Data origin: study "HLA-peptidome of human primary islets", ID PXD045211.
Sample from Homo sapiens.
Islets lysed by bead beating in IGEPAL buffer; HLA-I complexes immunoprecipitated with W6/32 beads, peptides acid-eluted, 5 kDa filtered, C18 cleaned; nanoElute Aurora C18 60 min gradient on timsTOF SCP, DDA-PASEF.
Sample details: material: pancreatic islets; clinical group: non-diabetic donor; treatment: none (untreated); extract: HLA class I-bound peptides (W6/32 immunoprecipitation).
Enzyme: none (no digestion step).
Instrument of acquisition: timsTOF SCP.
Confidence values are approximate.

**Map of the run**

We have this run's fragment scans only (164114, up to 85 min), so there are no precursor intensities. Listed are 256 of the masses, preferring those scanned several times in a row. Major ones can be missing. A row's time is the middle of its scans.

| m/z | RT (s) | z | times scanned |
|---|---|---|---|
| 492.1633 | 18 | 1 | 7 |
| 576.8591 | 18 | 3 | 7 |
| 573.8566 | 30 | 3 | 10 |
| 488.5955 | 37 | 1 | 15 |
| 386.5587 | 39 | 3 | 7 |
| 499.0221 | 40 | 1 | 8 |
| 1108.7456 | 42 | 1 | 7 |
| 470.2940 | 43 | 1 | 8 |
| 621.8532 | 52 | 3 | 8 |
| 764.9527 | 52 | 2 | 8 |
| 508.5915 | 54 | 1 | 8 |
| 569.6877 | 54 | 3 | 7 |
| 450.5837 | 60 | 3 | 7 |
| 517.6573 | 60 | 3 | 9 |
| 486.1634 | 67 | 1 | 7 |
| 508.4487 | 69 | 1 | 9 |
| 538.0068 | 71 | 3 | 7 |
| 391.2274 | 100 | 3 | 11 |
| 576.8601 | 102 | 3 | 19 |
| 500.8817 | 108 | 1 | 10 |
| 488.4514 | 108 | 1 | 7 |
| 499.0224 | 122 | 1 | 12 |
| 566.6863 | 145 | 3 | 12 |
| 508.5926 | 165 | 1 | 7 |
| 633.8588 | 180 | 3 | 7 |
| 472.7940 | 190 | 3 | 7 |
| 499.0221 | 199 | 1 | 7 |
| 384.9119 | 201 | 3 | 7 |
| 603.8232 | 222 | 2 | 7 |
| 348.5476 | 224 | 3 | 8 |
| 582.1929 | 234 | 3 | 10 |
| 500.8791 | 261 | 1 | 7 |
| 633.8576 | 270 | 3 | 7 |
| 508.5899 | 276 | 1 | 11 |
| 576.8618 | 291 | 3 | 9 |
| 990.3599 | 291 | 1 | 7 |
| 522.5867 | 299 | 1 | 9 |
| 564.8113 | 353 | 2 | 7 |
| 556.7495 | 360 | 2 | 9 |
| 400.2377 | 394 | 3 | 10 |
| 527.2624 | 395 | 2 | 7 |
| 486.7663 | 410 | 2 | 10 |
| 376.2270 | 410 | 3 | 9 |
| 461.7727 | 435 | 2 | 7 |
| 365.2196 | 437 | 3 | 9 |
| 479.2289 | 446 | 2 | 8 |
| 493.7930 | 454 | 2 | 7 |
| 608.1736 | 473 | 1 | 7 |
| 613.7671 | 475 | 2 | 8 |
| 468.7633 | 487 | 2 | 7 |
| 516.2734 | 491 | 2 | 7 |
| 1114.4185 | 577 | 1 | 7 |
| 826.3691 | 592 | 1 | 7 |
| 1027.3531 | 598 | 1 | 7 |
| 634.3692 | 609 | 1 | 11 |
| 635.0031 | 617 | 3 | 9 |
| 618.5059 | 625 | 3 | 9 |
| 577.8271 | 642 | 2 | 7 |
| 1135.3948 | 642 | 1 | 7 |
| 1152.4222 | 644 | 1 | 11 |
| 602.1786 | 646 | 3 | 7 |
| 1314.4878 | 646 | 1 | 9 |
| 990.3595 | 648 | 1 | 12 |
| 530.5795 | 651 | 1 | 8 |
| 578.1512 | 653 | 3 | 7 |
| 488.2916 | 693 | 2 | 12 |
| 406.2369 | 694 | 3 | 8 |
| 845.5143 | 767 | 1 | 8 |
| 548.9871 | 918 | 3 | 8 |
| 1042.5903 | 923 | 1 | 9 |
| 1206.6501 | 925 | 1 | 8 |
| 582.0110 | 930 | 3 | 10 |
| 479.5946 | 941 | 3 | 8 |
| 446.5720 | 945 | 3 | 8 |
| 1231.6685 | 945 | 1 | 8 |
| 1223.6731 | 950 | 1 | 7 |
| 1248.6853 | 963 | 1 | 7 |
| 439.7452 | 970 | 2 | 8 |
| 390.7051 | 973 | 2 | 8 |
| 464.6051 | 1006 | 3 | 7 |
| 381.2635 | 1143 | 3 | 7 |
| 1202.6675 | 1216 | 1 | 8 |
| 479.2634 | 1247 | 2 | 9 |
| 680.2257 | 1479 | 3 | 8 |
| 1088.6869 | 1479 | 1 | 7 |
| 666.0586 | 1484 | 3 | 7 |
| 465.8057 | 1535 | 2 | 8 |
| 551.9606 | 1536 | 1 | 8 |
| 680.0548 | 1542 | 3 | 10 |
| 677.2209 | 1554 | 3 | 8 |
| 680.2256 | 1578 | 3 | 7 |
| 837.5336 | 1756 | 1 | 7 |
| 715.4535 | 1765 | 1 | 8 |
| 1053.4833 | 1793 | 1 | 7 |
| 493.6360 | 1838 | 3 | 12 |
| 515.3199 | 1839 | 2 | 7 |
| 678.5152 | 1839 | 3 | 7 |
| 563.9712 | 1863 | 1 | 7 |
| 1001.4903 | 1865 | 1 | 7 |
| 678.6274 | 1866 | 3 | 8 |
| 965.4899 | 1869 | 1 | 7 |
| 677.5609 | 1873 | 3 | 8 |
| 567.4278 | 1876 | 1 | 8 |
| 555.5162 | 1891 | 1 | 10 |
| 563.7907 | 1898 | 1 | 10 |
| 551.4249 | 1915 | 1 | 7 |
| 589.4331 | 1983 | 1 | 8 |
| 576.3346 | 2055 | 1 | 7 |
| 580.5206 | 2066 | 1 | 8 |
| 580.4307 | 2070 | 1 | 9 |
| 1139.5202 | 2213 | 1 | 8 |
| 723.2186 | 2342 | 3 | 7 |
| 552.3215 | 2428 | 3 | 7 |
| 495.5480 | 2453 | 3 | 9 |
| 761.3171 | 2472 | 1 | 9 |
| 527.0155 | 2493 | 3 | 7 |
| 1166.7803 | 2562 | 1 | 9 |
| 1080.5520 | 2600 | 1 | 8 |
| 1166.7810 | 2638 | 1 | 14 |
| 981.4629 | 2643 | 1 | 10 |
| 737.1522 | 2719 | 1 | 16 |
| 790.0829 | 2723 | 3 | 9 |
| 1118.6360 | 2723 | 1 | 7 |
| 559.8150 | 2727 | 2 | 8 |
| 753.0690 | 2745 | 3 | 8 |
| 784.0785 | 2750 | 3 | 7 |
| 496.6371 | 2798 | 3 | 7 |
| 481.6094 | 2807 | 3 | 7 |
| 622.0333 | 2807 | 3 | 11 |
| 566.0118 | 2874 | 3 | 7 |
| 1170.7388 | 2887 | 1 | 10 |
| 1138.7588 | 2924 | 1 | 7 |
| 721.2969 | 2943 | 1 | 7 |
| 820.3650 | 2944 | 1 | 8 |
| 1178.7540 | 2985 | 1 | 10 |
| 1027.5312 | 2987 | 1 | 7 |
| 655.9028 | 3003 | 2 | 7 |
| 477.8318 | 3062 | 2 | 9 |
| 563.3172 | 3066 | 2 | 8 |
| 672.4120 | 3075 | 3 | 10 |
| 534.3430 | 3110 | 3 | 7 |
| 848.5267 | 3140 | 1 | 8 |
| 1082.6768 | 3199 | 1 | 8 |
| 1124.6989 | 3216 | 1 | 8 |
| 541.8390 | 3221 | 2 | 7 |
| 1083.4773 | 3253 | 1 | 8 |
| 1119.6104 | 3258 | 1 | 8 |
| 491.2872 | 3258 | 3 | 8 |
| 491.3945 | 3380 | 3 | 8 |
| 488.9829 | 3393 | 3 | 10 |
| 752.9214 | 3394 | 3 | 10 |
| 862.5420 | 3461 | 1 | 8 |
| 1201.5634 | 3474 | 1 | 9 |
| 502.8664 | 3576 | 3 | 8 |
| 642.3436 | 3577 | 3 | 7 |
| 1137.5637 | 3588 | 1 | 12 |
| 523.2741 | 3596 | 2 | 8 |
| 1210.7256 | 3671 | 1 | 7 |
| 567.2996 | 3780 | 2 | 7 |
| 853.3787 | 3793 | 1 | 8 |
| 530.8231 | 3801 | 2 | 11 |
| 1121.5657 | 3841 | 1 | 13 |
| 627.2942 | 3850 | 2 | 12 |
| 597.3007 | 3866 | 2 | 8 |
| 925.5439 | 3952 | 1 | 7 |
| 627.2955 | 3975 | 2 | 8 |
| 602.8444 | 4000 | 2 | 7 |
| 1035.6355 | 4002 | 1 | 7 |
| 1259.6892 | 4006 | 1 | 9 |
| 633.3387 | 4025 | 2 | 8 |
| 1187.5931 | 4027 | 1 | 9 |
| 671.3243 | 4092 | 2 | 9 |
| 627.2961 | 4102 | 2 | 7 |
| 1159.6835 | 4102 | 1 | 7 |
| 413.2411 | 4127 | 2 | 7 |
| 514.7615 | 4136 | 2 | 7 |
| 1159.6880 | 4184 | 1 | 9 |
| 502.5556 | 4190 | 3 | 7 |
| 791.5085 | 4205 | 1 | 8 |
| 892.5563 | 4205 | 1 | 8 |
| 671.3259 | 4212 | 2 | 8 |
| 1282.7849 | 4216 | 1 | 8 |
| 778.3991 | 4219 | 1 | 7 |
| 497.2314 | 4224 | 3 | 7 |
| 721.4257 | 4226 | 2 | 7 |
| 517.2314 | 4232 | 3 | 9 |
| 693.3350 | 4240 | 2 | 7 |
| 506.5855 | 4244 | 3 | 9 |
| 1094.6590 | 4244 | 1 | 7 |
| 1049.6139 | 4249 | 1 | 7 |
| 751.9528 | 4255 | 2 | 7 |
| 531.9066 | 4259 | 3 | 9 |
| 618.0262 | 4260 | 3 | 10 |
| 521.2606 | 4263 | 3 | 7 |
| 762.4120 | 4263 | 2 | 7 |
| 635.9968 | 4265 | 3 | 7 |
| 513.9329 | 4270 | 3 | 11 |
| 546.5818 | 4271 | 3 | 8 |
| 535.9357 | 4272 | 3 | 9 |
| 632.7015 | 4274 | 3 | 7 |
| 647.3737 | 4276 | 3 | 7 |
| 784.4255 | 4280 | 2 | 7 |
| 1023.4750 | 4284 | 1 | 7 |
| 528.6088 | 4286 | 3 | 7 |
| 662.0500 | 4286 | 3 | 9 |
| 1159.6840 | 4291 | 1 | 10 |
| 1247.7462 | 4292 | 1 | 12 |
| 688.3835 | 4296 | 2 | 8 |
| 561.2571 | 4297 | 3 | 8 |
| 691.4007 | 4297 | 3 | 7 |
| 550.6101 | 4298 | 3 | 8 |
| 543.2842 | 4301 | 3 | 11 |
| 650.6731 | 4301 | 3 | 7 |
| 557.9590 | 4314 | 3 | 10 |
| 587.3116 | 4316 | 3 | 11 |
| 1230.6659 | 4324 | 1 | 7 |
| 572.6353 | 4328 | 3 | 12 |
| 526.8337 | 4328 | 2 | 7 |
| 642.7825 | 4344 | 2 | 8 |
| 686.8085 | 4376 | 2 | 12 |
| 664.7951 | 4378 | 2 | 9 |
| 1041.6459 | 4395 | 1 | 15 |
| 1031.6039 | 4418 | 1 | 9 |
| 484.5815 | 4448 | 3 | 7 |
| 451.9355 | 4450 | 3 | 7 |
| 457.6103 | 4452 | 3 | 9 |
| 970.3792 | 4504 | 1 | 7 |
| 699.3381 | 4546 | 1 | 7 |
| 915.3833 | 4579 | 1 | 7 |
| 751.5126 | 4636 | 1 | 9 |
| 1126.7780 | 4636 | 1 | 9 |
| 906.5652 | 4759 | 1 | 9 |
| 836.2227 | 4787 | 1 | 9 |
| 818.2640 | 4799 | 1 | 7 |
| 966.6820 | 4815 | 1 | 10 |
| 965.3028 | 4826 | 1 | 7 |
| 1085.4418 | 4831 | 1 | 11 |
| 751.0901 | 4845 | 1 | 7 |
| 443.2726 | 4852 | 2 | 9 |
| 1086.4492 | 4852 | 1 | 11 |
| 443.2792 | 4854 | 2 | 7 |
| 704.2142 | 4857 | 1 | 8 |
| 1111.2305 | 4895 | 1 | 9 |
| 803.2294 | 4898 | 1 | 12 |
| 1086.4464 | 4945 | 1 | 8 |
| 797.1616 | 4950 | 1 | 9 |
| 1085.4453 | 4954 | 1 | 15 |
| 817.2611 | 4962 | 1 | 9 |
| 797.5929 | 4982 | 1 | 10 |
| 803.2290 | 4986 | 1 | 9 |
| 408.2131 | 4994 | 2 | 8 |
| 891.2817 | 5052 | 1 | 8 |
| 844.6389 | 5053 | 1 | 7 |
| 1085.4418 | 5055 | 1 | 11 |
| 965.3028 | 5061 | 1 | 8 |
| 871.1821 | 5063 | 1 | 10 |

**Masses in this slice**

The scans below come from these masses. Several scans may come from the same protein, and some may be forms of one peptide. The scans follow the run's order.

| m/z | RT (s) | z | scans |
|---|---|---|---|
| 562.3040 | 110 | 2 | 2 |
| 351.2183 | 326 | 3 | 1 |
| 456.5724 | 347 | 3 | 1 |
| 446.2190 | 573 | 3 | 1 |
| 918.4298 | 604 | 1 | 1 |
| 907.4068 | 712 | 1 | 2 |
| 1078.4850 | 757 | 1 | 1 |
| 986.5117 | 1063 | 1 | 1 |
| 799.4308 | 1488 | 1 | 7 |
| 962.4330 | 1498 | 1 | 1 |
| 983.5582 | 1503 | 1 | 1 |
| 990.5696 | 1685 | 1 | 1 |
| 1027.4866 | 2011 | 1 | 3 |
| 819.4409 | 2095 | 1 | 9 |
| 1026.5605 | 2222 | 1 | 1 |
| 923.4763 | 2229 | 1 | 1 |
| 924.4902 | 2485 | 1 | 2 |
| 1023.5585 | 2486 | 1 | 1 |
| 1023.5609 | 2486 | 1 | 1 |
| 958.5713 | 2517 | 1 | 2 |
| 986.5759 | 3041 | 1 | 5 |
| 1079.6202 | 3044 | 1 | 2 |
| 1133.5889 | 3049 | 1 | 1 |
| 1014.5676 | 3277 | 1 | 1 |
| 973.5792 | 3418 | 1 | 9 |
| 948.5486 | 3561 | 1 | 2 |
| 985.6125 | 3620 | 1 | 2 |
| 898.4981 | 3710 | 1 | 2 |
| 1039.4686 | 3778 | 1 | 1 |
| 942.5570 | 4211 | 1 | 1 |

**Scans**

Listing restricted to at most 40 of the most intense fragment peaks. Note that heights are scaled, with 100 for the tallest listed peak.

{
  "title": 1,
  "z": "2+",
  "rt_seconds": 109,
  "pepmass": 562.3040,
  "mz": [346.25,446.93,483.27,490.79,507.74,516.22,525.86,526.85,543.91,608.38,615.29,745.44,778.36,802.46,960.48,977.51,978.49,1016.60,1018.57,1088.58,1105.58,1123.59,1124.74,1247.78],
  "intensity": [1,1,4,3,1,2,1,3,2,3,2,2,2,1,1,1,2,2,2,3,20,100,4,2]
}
Explained peaks: 1123.59 [p], 483.27 [y8^2+], 608.38 [y5], 745.44 [y6], 615.29 [b6], 516.22 [b5], 778.36 [b7], 346.25 [y3], 802.46 [y7], 977.51 [b9]
Best hit: GTYGHVYKAK, good

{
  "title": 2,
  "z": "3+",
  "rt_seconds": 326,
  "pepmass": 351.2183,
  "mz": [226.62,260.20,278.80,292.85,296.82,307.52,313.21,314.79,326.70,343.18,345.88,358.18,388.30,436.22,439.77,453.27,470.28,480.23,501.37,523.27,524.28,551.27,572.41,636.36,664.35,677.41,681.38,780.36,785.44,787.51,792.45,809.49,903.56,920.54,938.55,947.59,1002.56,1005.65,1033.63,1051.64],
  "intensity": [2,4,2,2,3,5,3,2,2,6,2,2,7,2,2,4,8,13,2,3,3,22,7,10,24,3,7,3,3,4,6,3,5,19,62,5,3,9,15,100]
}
Explained peaks: 1051.64 [p], 664.35 [b6], 551.27 [b5], 920.54 [b8], 480.23 [b4], 636.36 [a6], 388.30 [y3], 572.41 [y5], 343.18 [b3], 792.45 [b7], 260.20 [y2], 523.27 [a5], 501.37 [y4]
Best hit: DARHAIKKI, firm

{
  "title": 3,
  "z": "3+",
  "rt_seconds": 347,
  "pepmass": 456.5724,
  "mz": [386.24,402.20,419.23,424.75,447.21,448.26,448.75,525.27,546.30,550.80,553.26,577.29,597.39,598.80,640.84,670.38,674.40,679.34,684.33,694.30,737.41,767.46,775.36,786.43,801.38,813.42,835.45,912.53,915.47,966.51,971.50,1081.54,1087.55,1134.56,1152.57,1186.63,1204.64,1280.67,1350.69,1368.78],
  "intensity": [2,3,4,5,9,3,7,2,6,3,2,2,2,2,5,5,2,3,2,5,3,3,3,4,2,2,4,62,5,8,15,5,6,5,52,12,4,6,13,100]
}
Explained peaks: 1152.57 [y9], 1186.63 [b10], 966.51 [y7], 1280.67 [y10], 1087.55 [b9], 546.30 [y4], 1134.56 [y9-18], 694.30 [b6], 640.84 [y10^2+], 1081.54 [y8], 786.43 [y6-17], 402.20 [b4], 674.40 [y5]
Best hit: SKADYEKHKVY, firm

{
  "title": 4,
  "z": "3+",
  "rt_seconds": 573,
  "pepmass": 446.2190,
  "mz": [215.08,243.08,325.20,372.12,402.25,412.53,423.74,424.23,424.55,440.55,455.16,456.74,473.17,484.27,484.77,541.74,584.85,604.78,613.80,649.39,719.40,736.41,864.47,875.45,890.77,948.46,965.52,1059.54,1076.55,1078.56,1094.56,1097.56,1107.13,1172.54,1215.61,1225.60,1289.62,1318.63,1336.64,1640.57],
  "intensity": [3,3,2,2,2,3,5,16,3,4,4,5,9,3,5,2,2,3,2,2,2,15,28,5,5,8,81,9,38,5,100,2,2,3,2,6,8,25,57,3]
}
Explained peaks: 1094.56 [y9], 965.52 [y8], 1336.64 [p], 1076.55 [y9-18], 864.47 [y7], 424.23 [y7-17^2+], 736.41 [y6], 473.17 [b4], 1225.60 [y10], 423.74 [y7-18^2+], 440.55 [p-17^3+], 455.16 [b4-18], 243.08 [b2], 604.78 [y10-17^2+], 215.08 [a2], 372.12 [b3], 649.39 [y5], 325.20 [y5^2+]
Best hit: (pyro)-QMETQSSMRKK, firm

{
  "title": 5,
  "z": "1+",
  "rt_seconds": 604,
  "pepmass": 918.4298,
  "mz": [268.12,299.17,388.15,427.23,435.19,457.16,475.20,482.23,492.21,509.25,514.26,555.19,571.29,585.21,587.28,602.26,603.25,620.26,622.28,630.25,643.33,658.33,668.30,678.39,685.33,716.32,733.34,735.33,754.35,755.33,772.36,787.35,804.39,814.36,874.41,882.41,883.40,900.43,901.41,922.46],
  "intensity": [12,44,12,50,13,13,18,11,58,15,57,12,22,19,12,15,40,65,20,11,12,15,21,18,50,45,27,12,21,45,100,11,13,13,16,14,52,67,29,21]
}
Explained peaks: 772.36 [b8], 900.43 [p-18], 620.26 [y6], 492.21 [y5], 514.26 [b5], 427.23 [b4], 685.33 [b7], 755.33 [b8-17], 716.32 [y7-17], 299.17 [b3], 603.25 [y6-17], 901.41 [p-17], 733.34 [y7], 571.29 [b6], 754.35 [b8-18], 668.30 [b7-17], 602.26 [y6-18], 804.39 [y8], 388.15 [y4-17], 787.35 [y8-17]
Best hit: NALQSGNSQ, firm

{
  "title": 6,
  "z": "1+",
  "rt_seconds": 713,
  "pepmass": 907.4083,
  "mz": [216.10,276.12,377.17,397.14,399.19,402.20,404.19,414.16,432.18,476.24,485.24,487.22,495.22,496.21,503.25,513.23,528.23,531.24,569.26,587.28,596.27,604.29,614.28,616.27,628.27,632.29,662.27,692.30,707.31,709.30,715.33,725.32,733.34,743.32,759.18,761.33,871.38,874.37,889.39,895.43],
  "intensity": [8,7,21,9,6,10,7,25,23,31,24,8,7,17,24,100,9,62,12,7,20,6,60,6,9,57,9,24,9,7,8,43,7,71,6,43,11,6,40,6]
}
Explained peaks: 513.23 [b5-18], 743.32 [b7-18], 531.24 [b5], 614.28 [b6-18], 632.29 [b6], 761.33 [b7], 889.39 [p-18], 476.24 [y4], 414.16 [b4-18], 503.25 [a5], 692.30 [y6], 432.18 [b4], 377.17 [y3], 216.10 [b2], 733.34 [a7], 276.12 [y2], 604.29 [a6]
Best hit: SQESVTEQ, good

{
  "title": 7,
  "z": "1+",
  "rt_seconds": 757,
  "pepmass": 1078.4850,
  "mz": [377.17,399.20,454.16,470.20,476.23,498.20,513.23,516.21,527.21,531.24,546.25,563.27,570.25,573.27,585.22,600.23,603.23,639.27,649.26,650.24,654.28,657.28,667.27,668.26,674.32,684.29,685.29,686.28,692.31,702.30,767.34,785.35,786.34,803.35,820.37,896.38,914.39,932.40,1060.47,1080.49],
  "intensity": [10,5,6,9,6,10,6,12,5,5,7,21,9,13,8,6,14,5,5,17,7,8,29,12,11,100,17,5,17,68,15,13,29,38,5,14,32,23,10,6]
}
Against scan 6, this peptide measures about 171.08 Da heavier. Recurring here: that scan's y3, y4 and y6. Moved by the same mass: scan 6's b5 to 702.30 (b7 here), b6 to 803.35 (b8 here), b7 to 932.40 (b9 here).
Explained peaks: 684.29 [b7-18], 702.30 [b7], 803.35 [b8], 914.39 [b9-18], 932.40 [b9], 563.27 [y5], 692.31 [y6], 685.29 [b7-17], 603.23 [b6], 785.35 [b8-18], 516.21 [b5], 674.32 [a7], 377.17 [y3], 498.20 [b5-18], 1060.47 [p-18], 585.22 [b6-18], 546.25 [y5-17], 476.23 [y4], 820.37 [y7], 686.28 [b7-17 13C]
Best hit: GNSQESVTEQ, firm

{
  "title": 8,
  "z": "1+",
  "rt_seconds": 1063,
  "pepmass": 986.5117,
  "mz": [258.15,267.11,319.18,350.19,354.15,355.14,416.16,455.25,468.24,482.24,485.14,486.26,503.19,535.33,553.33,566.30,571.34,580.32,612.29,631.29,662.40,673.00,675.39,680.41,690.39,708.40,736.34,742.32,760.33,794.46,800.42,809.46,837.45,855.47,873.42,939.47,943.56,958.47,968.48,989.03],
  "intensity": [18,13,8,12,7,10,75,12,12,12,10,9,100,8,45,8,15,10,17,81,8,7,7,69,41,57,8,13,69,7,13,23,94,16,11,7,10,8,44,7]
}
Explained peaks: 503.19 [y4], 837.45 [b7], 631.29 [y5], 416.16 [y3], 760.33 [y6], 680.41 [a6], 708.40 [b6], 553.33 [b5-18], 968.48 [p-18], 690.39 [b6-18], 809.46 [a7], 258.15 [internal-EK], 571.34 [b5], 267.11 [internal-HE], 742.32 [y6-18], 482.24 [internal-EKSH], 873.42 [y7]
Best hit: LIEKSHEM, firm

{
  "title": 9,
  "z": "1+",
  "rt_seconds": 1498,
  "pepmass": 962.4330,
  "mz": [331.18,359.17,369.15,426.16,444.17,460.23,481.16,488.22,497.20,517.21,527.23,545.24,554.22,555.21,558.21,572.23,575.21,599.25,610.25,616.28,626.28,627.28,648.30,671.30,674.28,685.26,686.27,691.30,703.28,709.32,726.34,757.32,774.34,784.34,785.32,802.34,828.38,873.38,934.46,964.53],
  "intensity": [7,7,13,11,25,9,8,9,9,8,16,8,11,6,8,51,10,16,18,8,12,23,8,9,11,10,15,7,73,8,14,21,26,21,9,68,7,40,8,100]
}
Explained peaks: 703.28 [b7], 802.34 [b8], 572.23 [b6], 873.38 [b9], 774.34 [a8], 444.17 [b4], 784.34 [b8-18], 554.22 [b6-18], 685.26 [b7-18], 785.32 [b8-17], 648.30 [y7], 359.17 [internal-GAMV], 555.21 [b6-17]
Best hit: GEQEGAMVAA, firm

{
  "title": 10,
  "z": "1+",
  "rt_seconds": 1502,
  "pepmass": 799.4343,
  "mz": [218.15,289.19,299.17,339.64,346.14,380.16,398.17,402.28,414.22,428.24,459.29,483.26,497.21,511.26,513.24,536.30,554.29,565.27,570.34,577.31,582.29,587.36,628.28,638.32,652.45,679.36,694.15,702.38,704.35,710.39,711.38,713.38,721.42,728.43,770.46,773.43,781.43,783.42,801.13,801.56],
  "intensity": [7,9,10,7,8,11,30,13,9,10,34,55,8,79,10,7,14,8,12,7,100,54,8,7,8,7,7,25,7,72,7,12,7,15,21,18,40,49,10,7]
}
Explained peaks: 582.29 [b6], 511.26 [b5], 710.39 [b7], 483.26 [a5], 587.36 [y6], 781.43 [p-18], 459.29 [y5], 398.17 [b4], 702.38 [y7], 554.29 [a6], 402.28 [y4], 570.34 [y6-17], 380.16 [b4-18], 299.17 [internal-QGI], 289.19 [y3], 565.27 [b6-17], 711.38 [b7 13C], 218.15 [y2]
Best hit: PDQGIAKA, firm

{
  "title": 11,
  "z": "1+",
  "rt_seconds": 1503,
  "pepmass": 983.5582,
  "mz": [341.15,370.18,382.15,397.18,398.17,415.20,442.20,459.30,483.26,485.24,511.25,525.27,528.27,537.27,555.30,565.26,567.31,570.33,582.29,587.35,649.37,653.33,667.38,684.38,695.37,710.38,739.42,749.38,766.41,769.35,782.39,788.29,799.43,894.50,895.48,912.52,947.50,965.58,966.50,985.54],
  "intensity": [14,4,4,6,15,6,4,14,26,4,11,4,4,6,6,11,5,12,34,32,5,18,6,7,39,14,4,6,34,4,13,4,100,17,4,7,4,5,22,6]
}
Compared with scan 10, this peptide measures about 184.12 Da heavier. The peaks in common include scan 10's y5 and y6. Moved by the same mass: that scan's b4 to 582.29 (b6 here), b5 to 695.37 (b7 here), b6 to 766.41 (b8 here), b7 to 894.50 (b9 here).
Explained peaks: 799.43 [y8], 695.37 [b7], 582.29 [b6], 766.41 [b8], 587.35 [y6], 894.50 [b9], 398.17 [internal-PDQG], 341.15 [internal-PDQ], 459.30 [y5], 782.39 [y8-17], 570.33 [y6-17], 565.26 [b6-17], 511.25 [internal-PDQGI], 912.52 [y9], 684.38 [y7-18], 749.38 [b8-17], 667.38 [a7], 895.48 [y9-17], 525.27 [b5]
Best hit: ALPDQGIAKA, firm

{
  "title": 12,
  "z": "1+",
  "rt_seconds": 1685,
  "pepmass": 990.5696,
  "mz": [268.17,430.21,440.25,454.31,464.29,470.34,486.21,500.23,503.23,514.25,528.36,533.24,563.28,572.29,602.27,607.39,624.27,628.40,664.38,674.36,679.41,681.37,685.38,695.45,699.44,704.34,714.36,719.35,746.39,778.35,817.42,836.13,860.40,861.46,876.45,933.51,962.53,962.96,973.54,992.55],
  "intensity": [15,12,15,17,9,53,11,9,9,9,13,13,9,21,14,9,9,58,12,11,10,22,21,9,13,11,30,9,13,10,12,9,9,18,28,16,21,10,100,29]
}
Explained peaks: 973.54 [p-17], 628.40 [y6], 470.34 [y4], 714.36 [b7-17], 268.17 [internal-GPL], 699.44 [y7], 503.23 [b5-18]
Best hit: QYATGPLLK, good

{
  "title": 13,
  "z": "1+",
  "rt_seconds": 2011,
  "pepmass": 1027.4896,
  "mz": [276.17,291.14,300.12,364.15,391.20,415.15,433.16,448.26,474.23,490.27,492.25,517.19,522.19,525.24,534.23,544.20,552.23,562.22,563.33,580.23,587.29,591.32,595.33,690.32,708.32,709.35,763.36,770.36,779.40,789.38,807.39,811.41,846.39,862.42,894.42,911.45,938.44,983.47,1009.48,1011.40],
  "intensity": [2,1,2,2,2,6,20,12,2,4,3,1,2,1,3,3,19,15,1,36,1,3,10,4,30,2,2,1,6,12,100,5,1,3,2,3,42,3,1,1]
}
Explained peaks: 807.39 [b7], 938.44 [b8], 580.23 [b5], 708.32 [b6], 433.16 [b4], 552.23 [a5], 562.22 [b5-18], 789.38 [b7-18], 448.26 [y4], 595.33 [y5], 779.40 [a7], 415.15 [b4-18], 811.41 [y7], 690.32 [b6-18], 490.27 [internal-DFKV], 492.25 [internal-TDFK], 276.17 [internal-FK], 391.20 [internal-DFK], 364.15 [internal-TDF], 1009.48 [p-18]
Best hit: SETDFKVMA, firm

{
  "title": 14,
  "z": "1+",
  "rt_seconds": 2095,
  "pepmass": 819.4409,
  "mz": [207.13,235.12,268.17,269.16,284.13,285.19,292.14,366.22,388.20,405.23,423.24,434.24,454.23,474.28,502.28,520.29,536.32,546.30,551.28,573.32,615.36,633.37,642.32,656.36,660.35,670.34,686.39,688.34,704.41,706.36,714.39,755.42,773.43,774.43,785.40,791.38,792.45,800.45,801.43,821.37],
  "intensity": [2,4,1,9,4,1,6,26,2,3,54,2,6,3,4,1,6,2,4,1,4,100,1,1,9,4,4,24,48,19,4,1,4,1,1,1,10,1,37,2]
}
Explained peaks: 633.37 [y6], 423.24 [y4], 704.41 [y7], 801.43 [p-18], 366.22 [y3], 688.34 [b7], 660.35 [a7], 269.16 [y2], 536.32 [y5], 454.23 [b5], 292.14 [internal-GPH], 235.12 [internal-PH], 502.28 [internal-PIGPH], 670.34 [b7-18], 284.13 [b3], 551.28 [b6], 405.23 [y4-18], 207.13 [internal-PH-28], 268.17 [internal-PIG]
Best hit: DAPIGPHL, firm

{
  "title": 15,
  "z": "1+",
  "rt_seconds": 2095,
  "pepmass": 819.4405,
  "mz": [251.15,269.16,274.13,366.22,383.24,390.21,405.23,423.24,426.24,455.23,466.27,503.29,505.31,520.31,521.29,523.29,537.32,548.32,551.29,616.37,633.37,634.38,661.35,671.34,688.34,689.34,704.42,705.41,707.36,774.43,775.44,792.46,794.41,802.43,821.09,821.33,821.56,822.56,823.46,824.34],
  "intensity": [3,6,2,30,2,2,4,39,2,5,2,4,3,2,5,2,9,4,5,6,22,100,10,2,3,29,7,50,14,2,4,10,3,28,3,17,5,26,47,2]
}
The same precursor as scan 14 and at about the same time. Recurring here: scan 14's b6, b7, y2, y3, y4, y6 and y7.
Explained peaks: 423.24 [y4], 366.22 [y3], 633.37 [y6], 704.42 [y7], 269.16 [y2], 551.29 [b6], 405.23 [y4-18], 688.34 [b7], 251.15 [y2-18], 523.29 [a6]
Best hit: DAPIGPHL, firm

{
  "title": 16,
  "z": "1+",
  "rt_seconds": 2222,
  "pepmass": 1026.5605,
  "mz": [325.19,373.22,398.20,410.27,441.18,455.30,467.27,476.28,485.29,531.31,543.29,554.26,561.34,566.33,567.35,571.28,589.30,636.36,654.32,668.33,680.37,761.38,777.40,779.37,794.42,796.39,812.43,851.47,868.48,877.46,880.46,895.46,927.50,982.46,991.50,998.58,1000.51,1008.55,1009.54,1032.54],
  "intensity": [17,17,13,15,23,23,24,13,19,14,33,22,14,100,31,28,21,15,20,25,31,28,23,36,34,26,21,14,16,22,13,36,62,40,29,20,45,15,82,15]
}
Explained peaks: 566.33 [b5], 1009.54 [p-17], 927.50 [y8], 895.46 [b8], 794.42 [b7], 467.27 [internal-PQLQ], 777.40 [b7-17], 877.46 [b8-18], 589.30 [y5], 812.43 [y7-18], 325.19 [b3], 1008.55 [p-18]
Best hit: VPQLQNNTI, firm

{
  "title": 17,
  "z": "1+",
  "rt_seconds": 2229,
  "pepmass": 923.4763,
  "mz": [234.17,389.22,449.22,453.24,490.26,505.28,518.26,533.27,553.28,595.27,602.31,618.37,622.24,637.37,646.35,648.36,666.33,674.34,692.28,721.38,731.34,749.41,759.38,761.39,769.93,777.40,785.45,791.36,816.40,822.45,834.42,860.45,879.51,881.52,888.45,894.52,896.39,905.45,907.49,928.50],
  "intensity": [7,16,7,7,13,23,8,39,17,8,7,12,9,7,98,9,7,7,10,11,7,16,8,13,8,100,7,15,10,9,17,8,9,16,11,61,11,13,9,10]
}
Explained peaks: 777.40 [b7], 646.35 [b6], 533.27 [b5], 505.28 [a5], 834.42 [b8], 749.41 [a7], 389.22 [internal-AGFL], 905.45 [p-18], 618.37 [a6], 816.40 [b8-18], 759.38 [b7-18], 666.33 [y7], 449.22 [internal-GFLM]
Best hit: KEAGFLMGA, firm

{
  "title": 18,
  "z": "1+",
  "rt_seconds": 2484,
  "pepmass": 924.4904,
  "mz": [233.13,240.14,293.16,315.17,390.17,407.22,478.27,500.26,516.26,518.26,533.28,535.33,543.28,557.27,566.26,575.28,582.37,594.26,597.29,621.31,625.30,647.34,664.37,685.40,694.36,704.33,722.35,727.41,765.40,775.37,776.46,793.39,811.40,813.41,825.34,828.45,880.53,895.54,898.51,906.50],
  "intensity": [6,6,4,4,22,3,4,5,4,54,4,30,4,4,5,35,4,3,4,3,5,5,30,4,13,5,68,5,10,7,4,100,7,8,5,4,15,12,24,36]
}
Explained peaks: 793.39 [b7], 722.35 [b6], 518.26 [b4], 575.28 [b5], 664.37 [y6], 535.33 [y5], 390.17 [b3], 694.36 [a6], 765.40 [a7], 233.13 [a2], 647.34 [y6-17], 500.26 [b4-18], 557.27 [b5-18], 315.17 [internal-EKG]
Best hit: PYEKGFAL, firm

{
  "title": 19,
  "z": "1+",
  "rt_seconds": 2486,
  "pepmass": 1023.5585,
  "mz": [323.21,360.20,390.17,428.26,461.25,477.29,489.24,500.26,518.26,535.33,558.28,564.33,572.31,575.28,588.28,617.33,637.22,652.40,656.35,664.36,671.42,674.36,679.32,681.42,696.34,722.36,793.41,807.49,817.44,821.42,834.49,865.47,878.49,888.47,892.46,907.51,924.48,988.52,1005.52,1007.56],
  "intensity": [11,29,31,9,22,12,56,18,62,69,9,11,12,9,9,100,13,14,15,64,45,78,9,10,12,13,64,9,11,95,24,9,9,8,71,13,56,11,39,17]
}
Relative to scan 18, the neutral mass is about 99.07 Da heavier. Shared peaks include scan 18's y5 and y6. Moved by the same mass: that scan's b3 to 489.24 (b4 here), b4 to 617.33 (b5 here), b5 to 674.36 (b6 here), b6 to 821.42 (b7 here), b7 to 892.46 (b8 here).
Explained peaks: 617.33 [b5], 821.42 [b7], 674.36 [b6], 892.46 [b8], 535.33 [y5], 664.36 [y6], 518.26 [internal-PYEK], 924.48 [y8], 489.24 [b4], 390.17 [internal-PYE], 360.20 [b3], 461.25 [a4], 656.35 [b6-18], 722.36 [internal-PYEKGF], 575.28 [internal-PYEKG]
Best hit: VPYEKGFAL, firm

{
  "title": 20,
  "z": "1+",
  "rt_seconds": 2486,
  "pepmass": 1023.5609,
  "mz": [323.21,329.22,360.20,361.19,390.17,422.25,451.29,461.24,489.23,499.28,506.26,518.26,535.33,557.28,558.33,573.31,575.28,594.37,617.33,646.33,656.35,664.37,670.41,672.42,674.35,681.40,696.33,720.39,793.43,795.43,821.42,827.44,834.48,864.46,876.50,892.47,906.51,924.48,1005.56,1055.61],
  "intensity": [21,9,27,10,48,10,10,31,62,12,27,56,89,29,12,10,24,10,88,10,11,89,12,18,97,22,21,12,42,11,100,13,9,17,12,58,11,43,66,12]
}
The same precursor as scan 19 and at about the same time. Recurring here: that scan's b4, b5, b6, b7, b8, y5, y6 and y8.
Explained peaks: 821.42 [b7], 674.35 [b6], 535.33 [y5], 664.37 [y6], 617.33 [b5], 1005.56 [p-18], 489.23 [b4], 892.47 [b8], 518.26 [internal-PYEK], 390.17 [internal-PYE], 924.48 [y8], 793.43 [a7], 461.24 [a4], 360.20 [b3], 575.28 [internal-PYEKG], 864.46 [a8], 827.44 [y7], 656.35 [b6-18], 361.19 [b3 13C]
Best hit: VPYEKGFAL, firm

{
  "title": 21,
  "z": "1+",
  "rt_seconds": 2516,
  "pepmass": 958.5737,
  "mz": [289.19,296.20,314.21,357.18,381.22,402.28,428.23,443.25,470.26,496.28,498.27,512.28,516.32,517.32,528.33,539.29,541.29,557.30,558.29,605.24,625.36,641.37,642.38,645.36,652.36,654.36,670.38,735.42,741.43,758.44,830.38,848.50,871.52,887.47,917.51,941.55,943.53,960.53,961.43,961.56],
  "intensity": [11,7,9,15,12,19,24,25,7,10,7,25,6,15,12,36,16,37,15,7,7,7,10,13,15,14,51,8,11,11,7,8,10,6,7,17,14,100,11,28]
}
Explained peaks: 670.38 [b6], 557.30 [b5], 539.29 [b5-18], 443.25 [b4], 402.28 [y4], 941.55 [p-17], 357.18 [internal-LEN], 652.36 [b6-18], 558.29 [b5 13C], 645.36 [y6], 741.43 [b7], 758.44 [y7], 289.19 [y3], 642.38 [a6], 871.52 [y8], 314.21 [b3], 470.26 [internal-LLEN], 516.32 [y5]
Best hit: SLLENIAKA, firm

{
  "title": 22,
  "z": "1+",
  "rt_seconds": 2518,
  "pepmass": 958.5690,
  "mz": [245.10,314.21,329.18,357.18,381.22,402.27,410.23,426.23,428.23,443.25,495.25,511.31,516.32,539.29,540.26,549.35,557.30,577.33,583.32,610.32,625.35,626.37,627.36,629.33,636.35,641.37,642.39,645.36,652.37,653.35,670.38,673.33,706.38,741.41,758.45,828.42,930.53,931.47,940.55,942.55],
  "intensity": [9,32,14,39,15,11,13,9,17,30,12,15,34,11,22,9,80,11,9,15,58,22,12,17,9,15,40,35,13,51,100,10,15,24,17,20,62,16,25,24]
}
The same precursor as scan 21 and at about the same time. Recurring here: that scan's b4, b5, b6, b7, y4, y5, y6 and y7.
Explained peaks: 670.38 [b6], 557.30 [b5], 653.35 [b6-17], 642.39 [a6], 357.18 [internal-LEN], 645.36 [y6], 516.32 [y5], 314.21 [b3], 443.25 [b4], 940.55 [p-18], 741.41 [b7], 540.26 [b5-17], 758.45 [y7], 652.37 [b6-18], 539.29 [b5-18], 402.27 [y4]
Best hit: SLLENIAKA, firm

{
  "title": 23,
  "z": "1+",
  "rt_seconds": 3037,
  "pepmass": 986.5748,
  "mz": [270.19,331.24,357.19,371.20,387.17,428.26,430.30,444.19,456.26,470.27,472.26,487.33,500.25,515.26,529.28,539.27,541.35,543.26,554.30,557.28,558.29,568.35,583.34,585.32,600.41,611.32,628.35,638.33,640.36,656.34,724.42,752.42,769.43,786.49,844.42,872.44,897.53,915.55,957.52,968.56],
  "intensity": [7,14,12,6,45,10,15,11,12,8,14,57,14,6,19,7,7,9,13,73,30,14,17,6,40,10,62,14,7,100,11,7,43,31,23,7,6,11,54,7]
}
Explained peaks: 656.34 [b6], 557.28 [b5], 628.35 [a6], 487.33 [y5], 387.17 [b3], 769.43 [b7], 600.41 [y6], 786.49 [y7], 529.28 [a5], 430.30 [y4], 638.33 [b6-18], 500.25 [b4], 331.24 [y3], 472.26 [a4], 357.19 [internal-WLG], 456.26 [internal-WLGV], 915.55 [y8], 968.56 [p-18], 270.19 [internal-LGV], 539.27 [b5-18], 897.53 [b8]
Best hit: AEWLGVLKA, firm

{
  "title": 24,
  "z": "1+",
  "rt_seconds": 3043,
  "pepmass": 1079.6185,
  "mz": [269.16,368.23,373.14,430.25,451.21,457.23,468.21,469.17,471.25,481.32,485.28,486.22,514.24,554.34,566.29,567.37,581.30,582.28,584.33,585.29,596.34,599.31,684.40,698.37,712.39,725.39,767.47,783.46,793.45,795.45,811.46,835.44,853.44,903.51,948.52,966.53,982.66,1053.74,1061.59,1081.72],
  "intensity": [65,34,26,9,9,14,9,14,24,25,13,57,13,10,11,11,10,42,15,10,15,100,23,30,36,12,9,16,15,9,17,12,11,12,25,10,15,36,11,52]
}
Explained peaks: 599.31 [b5], 269.16 [y2], 486.22 [internal-LQED], 582.28 [b5-17], 712.39 [b6], 368.23 [y3], 373.14 [internal-QED], 481.32 [y4], 948.52 [b8], 684.40 [a6], 811.46 [b7], 783.46 [a7], 596.34 [y5], 793.45 [b7-18], 457.23 [internal-EDLV], 835.44 [y7-18], 725.39 [y6], 853.44 [y7], 581.30 [b5-18], 966.53 [y8]
Best hit: LLQEDLVHI, firm

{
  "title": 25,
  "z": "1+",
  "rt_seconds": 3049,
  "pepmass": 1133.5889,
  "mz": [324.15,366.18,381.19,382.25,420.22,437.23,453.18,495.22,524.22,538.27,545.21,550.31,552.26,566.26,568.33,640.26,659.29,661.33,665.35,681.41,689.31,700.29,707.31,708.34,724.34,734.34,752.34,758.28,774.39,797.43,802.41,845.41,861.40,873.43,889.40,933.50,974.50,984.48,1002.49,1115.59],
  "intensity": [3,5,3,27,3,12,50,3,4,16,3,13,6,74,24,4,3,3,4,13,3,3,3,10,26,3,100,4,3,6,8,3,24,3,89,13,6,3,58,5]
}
Explained peaks: 752.34 [b6], 889.40 [b7], 566.26 [b5], 1002.49 [b8], 453.18 [b4], 382.25 [y3], 724.34 [a6], 861.40 [a7], 568.33 [y4], 538.27 [a5], 550.31 [y4-18], 933.50 [y7], 681.41 [y5], 437.23 [internal-LWH], 552.26 [internal-HDLW], 974.50 [a8], 366.18 [internal-HDL], 1115.59 [p-18], 734.34 [b6-18], 495.22 [internal-EHDL], 324.15 [internal-WH], 984.48 [b8-18]
Best hit: AEHDLWHII, firm

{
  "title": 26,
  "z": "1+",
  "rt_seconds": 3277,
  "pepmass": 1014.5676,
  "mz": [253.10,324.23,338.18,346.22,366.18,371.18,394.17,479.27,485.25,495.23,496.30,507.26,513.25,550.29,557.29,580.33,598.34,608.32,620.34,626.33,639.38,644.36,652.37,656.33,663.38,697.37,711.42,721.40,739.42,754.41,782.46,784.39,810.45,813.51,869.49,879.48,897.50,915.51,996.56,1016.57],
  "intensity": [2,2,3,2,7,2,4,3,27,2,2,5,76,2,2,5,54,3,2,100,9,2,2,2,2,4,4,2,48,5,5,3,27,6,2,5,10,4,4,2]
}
Explained peaks: 626.33 [b5], 513.25 [b4], 598.34 [a5], 739.42 [b6], 485.25 [a4], 810.45 [b7], 639.38 [y6], 366.18 [internal-LDH], 879.48 [b8-18], 754.41 [y7], 782.46 [a7], 711.42 [a6], 996.56 [p-18], 608.32 [b5-18], 479.27 [internal-LDHI], 721.40 [b6-18], 253.10 [internal-DH], 495.23 [b4-18]
Best hit: FLDHIIASV, firm

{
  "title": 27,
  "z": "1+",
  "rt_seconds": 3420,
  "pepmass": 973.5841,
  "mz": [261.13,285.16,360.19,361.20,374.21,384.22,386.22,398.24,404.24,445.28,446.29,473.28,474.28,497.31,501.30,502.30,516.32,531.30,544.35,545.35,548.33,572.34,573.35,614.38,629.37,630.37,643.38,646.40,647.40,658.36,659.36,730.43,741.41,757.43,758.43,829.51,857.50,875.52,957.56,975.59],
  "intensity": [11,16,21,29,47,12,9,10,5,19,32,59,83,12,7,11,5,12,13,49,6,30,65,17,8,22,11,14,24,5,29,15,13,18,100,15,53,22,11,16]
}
Explained peaks: 473.28 [b4], 374.21 [internal-PYL], 572.34 [b5], 360.19 [b3], 445.28 [a4], 757.43 [b7], 614.38 [y6], 285.16 [internal-VGQ], 544.35 [a5], 384.22 [y4-18], 398.24 [internal-LVGQ], 629.37 [b6], 501.30 [y5], 658.36 [internal-PYLVGQ]
Best hit: VPYLVGQVV, firm

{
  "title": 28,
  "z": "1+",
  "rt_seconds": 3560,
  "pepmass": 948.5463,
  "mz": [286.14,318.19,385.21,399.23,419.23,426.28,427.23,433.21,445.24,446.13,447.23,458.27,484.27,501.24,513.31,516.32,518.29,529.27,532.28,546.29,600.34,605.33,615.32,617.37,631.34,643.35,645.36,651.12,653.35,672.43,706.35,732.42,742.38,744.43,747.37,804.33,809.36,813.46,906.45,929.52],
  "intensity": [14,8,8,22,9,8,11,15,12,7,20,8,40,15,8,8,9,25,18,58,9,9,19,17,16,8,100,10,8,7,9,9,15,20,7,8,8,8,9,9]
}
Explained peaks: 645.36 [b6], 546.29 [b5], 399.23 [internal-IGEV], 744.43 [b7], 447.23 [b4], 617.37 [a6], 286.14 [internal-GEV], 419.23 [a4], 518.29 [a5], 318.19 [b3], 813.46 [b8-18], 385.21 [internal-GEVV]
Best hit: FIGEVVVSV, firm

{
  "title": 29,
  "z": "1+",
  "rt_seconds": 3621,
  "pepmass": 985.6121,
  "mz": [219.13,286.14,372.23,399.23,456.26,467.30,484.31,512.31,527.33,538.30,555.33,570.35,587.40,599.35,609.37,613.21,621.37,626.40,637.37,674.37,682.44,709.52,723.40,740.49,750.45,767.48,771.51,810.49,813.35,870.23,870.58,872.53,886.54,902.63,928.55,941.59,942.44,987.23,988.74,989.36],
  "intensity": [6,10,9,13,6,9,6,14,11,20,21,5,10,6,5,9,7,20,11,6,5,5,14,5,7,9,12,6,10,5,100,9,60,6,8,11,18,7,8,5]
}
Explained peaks: 870.58 [y8], 555.33 [b5], 538.30 [b5-17], 399.23 [b4], 637.37 [b6-17], 527.33 [a5], 286.14 [b3], 587.40 [y5], 767.48 [b7], 750.45 [b7-17], 219.13 [y2], 570.35 [y5-17]
Best hit: DGLLRVLTV, good

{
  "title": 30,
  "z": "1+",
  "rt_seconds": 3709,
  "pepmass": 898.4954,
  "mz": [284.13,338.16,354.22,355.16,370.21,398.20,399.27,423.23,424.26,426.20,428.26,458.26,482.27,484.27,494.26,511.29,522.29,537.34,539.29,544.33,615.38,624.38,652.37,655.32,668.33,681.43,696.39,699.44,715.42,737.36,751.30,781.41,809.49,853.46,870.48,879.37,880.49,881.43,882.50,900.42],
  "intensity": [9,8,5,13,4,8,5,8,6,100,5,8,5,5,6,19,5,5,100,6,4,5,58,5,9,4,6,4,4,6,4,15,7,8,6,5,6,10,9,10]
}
Explained peaks: 426.20 [b5], 539.29 [b6], 652.37 [b7], 511.29 [a6], 781.41 [b8], 355.16 [b4], 284.13 [b3], 398.20 [a5], 544.33 [y5], 424.26 [internal-PAAAL], 880.49 [p-18], 624.38 [a7], 537.34 [internal-PAAALL], 615.38 [y6]
Best hit: DPAAALLEV, good

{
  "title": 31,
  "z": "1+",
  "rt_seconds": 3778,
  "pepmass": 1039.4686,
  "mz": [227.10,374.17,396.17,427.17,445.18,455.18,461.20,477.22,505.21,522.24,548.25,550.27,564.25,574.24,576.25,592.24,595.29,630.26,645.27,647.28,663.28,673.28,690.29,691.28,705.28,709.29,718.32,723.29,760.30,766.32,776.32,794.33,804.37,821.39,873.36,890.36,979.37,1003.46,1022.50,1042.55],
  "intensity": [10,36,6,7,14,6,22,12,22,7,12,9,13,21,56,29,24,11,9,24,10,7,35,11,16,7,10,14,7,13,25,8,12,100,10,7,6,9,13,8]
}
Explained peaks: 821.39 [y7], 576.25 [internal-PEFMA], 374.17 [internal-PEF], 690.29 [internal-PEFMAN], 592.24 [b5], 776.32 [b7-18], 595.29 [y5], 505.21 [internal-MPEF], 574.24 [b5-18], 705.28 [b6-18], 445.18 [b4], 723.29 [b6], 766.32 [a7], 564.25 [a5], 804.37 [y7-17], 227.10 [internal-PE], 794.33 [b7], 890.36 [b8-18], 427.17 [b4-18]
Best hit: SMPEFMANL, firm

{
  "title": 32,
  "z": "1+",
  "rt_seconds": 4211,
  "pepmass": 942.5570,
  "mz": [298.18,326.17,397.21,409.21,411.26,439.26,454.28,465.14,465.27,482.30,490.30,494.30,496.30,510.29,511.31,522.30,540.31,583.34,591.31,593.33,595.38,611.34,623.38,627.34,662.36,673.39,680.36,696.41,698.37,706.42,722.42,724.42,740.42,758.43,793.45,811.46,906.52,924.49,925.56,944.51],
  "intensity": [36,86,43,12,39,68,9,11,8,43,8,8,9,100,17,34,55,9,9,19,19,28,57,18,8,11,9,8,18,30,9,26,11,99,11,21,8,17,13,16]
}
Explained peaks: 510.29 [b5], 758.43 [y7], 326.17 [internal-LPD], 439.26 [internal-LPDI], 623.38 [b6], 540.31 [internal-PDILT], 397.21 [b4], 482.30 [a5], 706.42 [b7-18], 724.42 [b7], 811.46 [b8], 595.38 [a6], 627.34 [internal-PDILTS], 793.45 [b8-18], 740.42 [y7-18]
Best hit: ALPDILTSI, fair / PDIALTLSL, speculative
More than one peptide fits the precursor and some of the fragments.

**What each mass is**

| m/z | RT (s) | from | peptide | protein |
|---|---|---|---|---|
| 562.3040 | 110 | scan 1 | GTYGHVYKAK | CDK8 |
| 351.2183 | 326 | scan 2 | DARHAIKKI | MED12 |
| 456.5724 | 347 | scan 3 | SKADYEKHKVY | IGKC (or a close relative) |
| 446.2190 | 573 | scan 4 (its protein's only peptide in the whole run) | (pyro)-QMETQSSMRKK | IPO5 (rests on one peptide) |
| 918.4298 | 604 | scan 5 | NALQSGNSQ | IGKC (or a close relative) |
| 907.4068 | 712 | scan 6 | SQESVTEQ | IGKC (or a close relative) |
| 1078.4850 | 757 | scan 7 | GNSQESVTEQ | IGKC (or a close relative) |
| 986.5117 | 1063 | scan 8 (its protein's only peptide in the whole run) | LIEKSHEM | UACA (rests on one peptide) |
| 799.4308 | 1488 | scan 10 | PDQGIAKA | IGBP1 (or a close relative) |
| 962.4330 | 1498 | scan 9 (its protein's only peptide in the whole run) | GEQEGAMVAA | HNRNPD (rests on one peptide) |
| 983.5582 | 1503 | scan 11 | ALPDQGIAKA | IGBP1 |
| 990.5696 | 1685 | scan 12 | QYATGPLLK | SELENOT |
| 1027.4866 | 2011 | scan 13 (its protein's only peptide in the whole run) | SETDFKVMA | WTAP (rests on one peptide) |
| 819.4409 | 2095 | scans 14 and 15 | DAPIGPHL | EIF3A |
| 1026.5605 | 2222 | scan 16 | VPQLQNNTI | EIF3A |
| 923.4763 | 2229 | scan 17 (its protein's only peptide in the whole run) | KEAGFLMGA | CAPN15 (rests on one peptide) |
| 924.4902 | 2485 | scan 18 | PYEKGFAL | LTA4H |
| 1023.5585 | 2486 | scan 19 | VPYEKGFAL | LTA4H |
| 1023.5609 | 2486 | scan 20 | VPYEKGFAL | LTA4H |
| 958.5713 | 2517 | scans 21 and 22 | SLLENIAKA | MED12 |
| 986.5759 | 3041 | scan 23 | AEWLGVLKA | MED12 |
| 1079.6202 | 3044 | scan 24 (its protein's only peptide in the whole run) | LLQEDLVHI | PLEKHA7 (rests on one peptide) |
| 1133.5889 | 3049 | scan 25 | AEHDLWHII | CDK8 (or a close relative) |
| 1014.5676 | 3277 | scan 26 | FLDHIIASV | KDM3B |
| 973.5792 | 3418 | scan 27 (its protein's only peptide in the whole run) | VPYLVGQVV | UROD (rests on one peptide) |
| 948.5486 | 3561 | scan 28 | FIGEVVVSV | MYO1D |
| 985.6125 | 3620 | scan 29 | DGLLRVLTV | SYK |
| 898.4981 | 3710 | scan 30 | DPAAALLEV | LONP2 |
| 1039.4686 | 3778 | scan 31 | SMPEFMANL | MYO1D |
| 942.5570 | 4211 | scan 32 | ALPDILTSI (uncertain) | LONP2, if the peptide is right |

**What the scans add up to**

- Scans 1 and 25: 2 peptides of Cyclin-dependent kinase 8 (CDK8, P49336). These scans cover residues 30-39 and 100-108 of its 464 residues. 1 of the peptides could also come from a close relative.
- Scans 2, 21, 22 and 23: 3 peptides of Mediator of RNA polymerase II transcription subunit 12 (MED12, Q93074). These scans cover residues 766-774, 1090-1098 and 1377-1385 of its 2177 residues.
- Scans 3, 5, 6 and 7: 4 peptides of Immunoglobulin kappa constant (IGKC, P01834). These scans cover residues 45-59 and 75-85 of its 107 residues. Each could also come from a close relative.
- Scans 10 and 11: 2 peptides of Immunoglobulin-binding protein 1 (IGBP1, P78318). These scans cover residues 279-288 of its 339 residues. 1 of the peptides could also come from a close relative.
- Scans 14, 15 and 16: 2 peptides of Eukaryotic translation initiation factor 3 subunit A (EIF3A, Q14152). These scans cover residues 428-436 and 504-511 of its 1382 residues.
- Scans 18, 19 and 20: 2 peptides of Leukotriene A-4 hydrolase (LTA4H, P09960). These scans cover residues 382-390 of its 611 residues.
- Scans 28 and 31: 2 peptides of Unconventional myosin-Id (MYO1D, O94832). These scans cover residues 21-29 and 41-49 of its 1006 residues.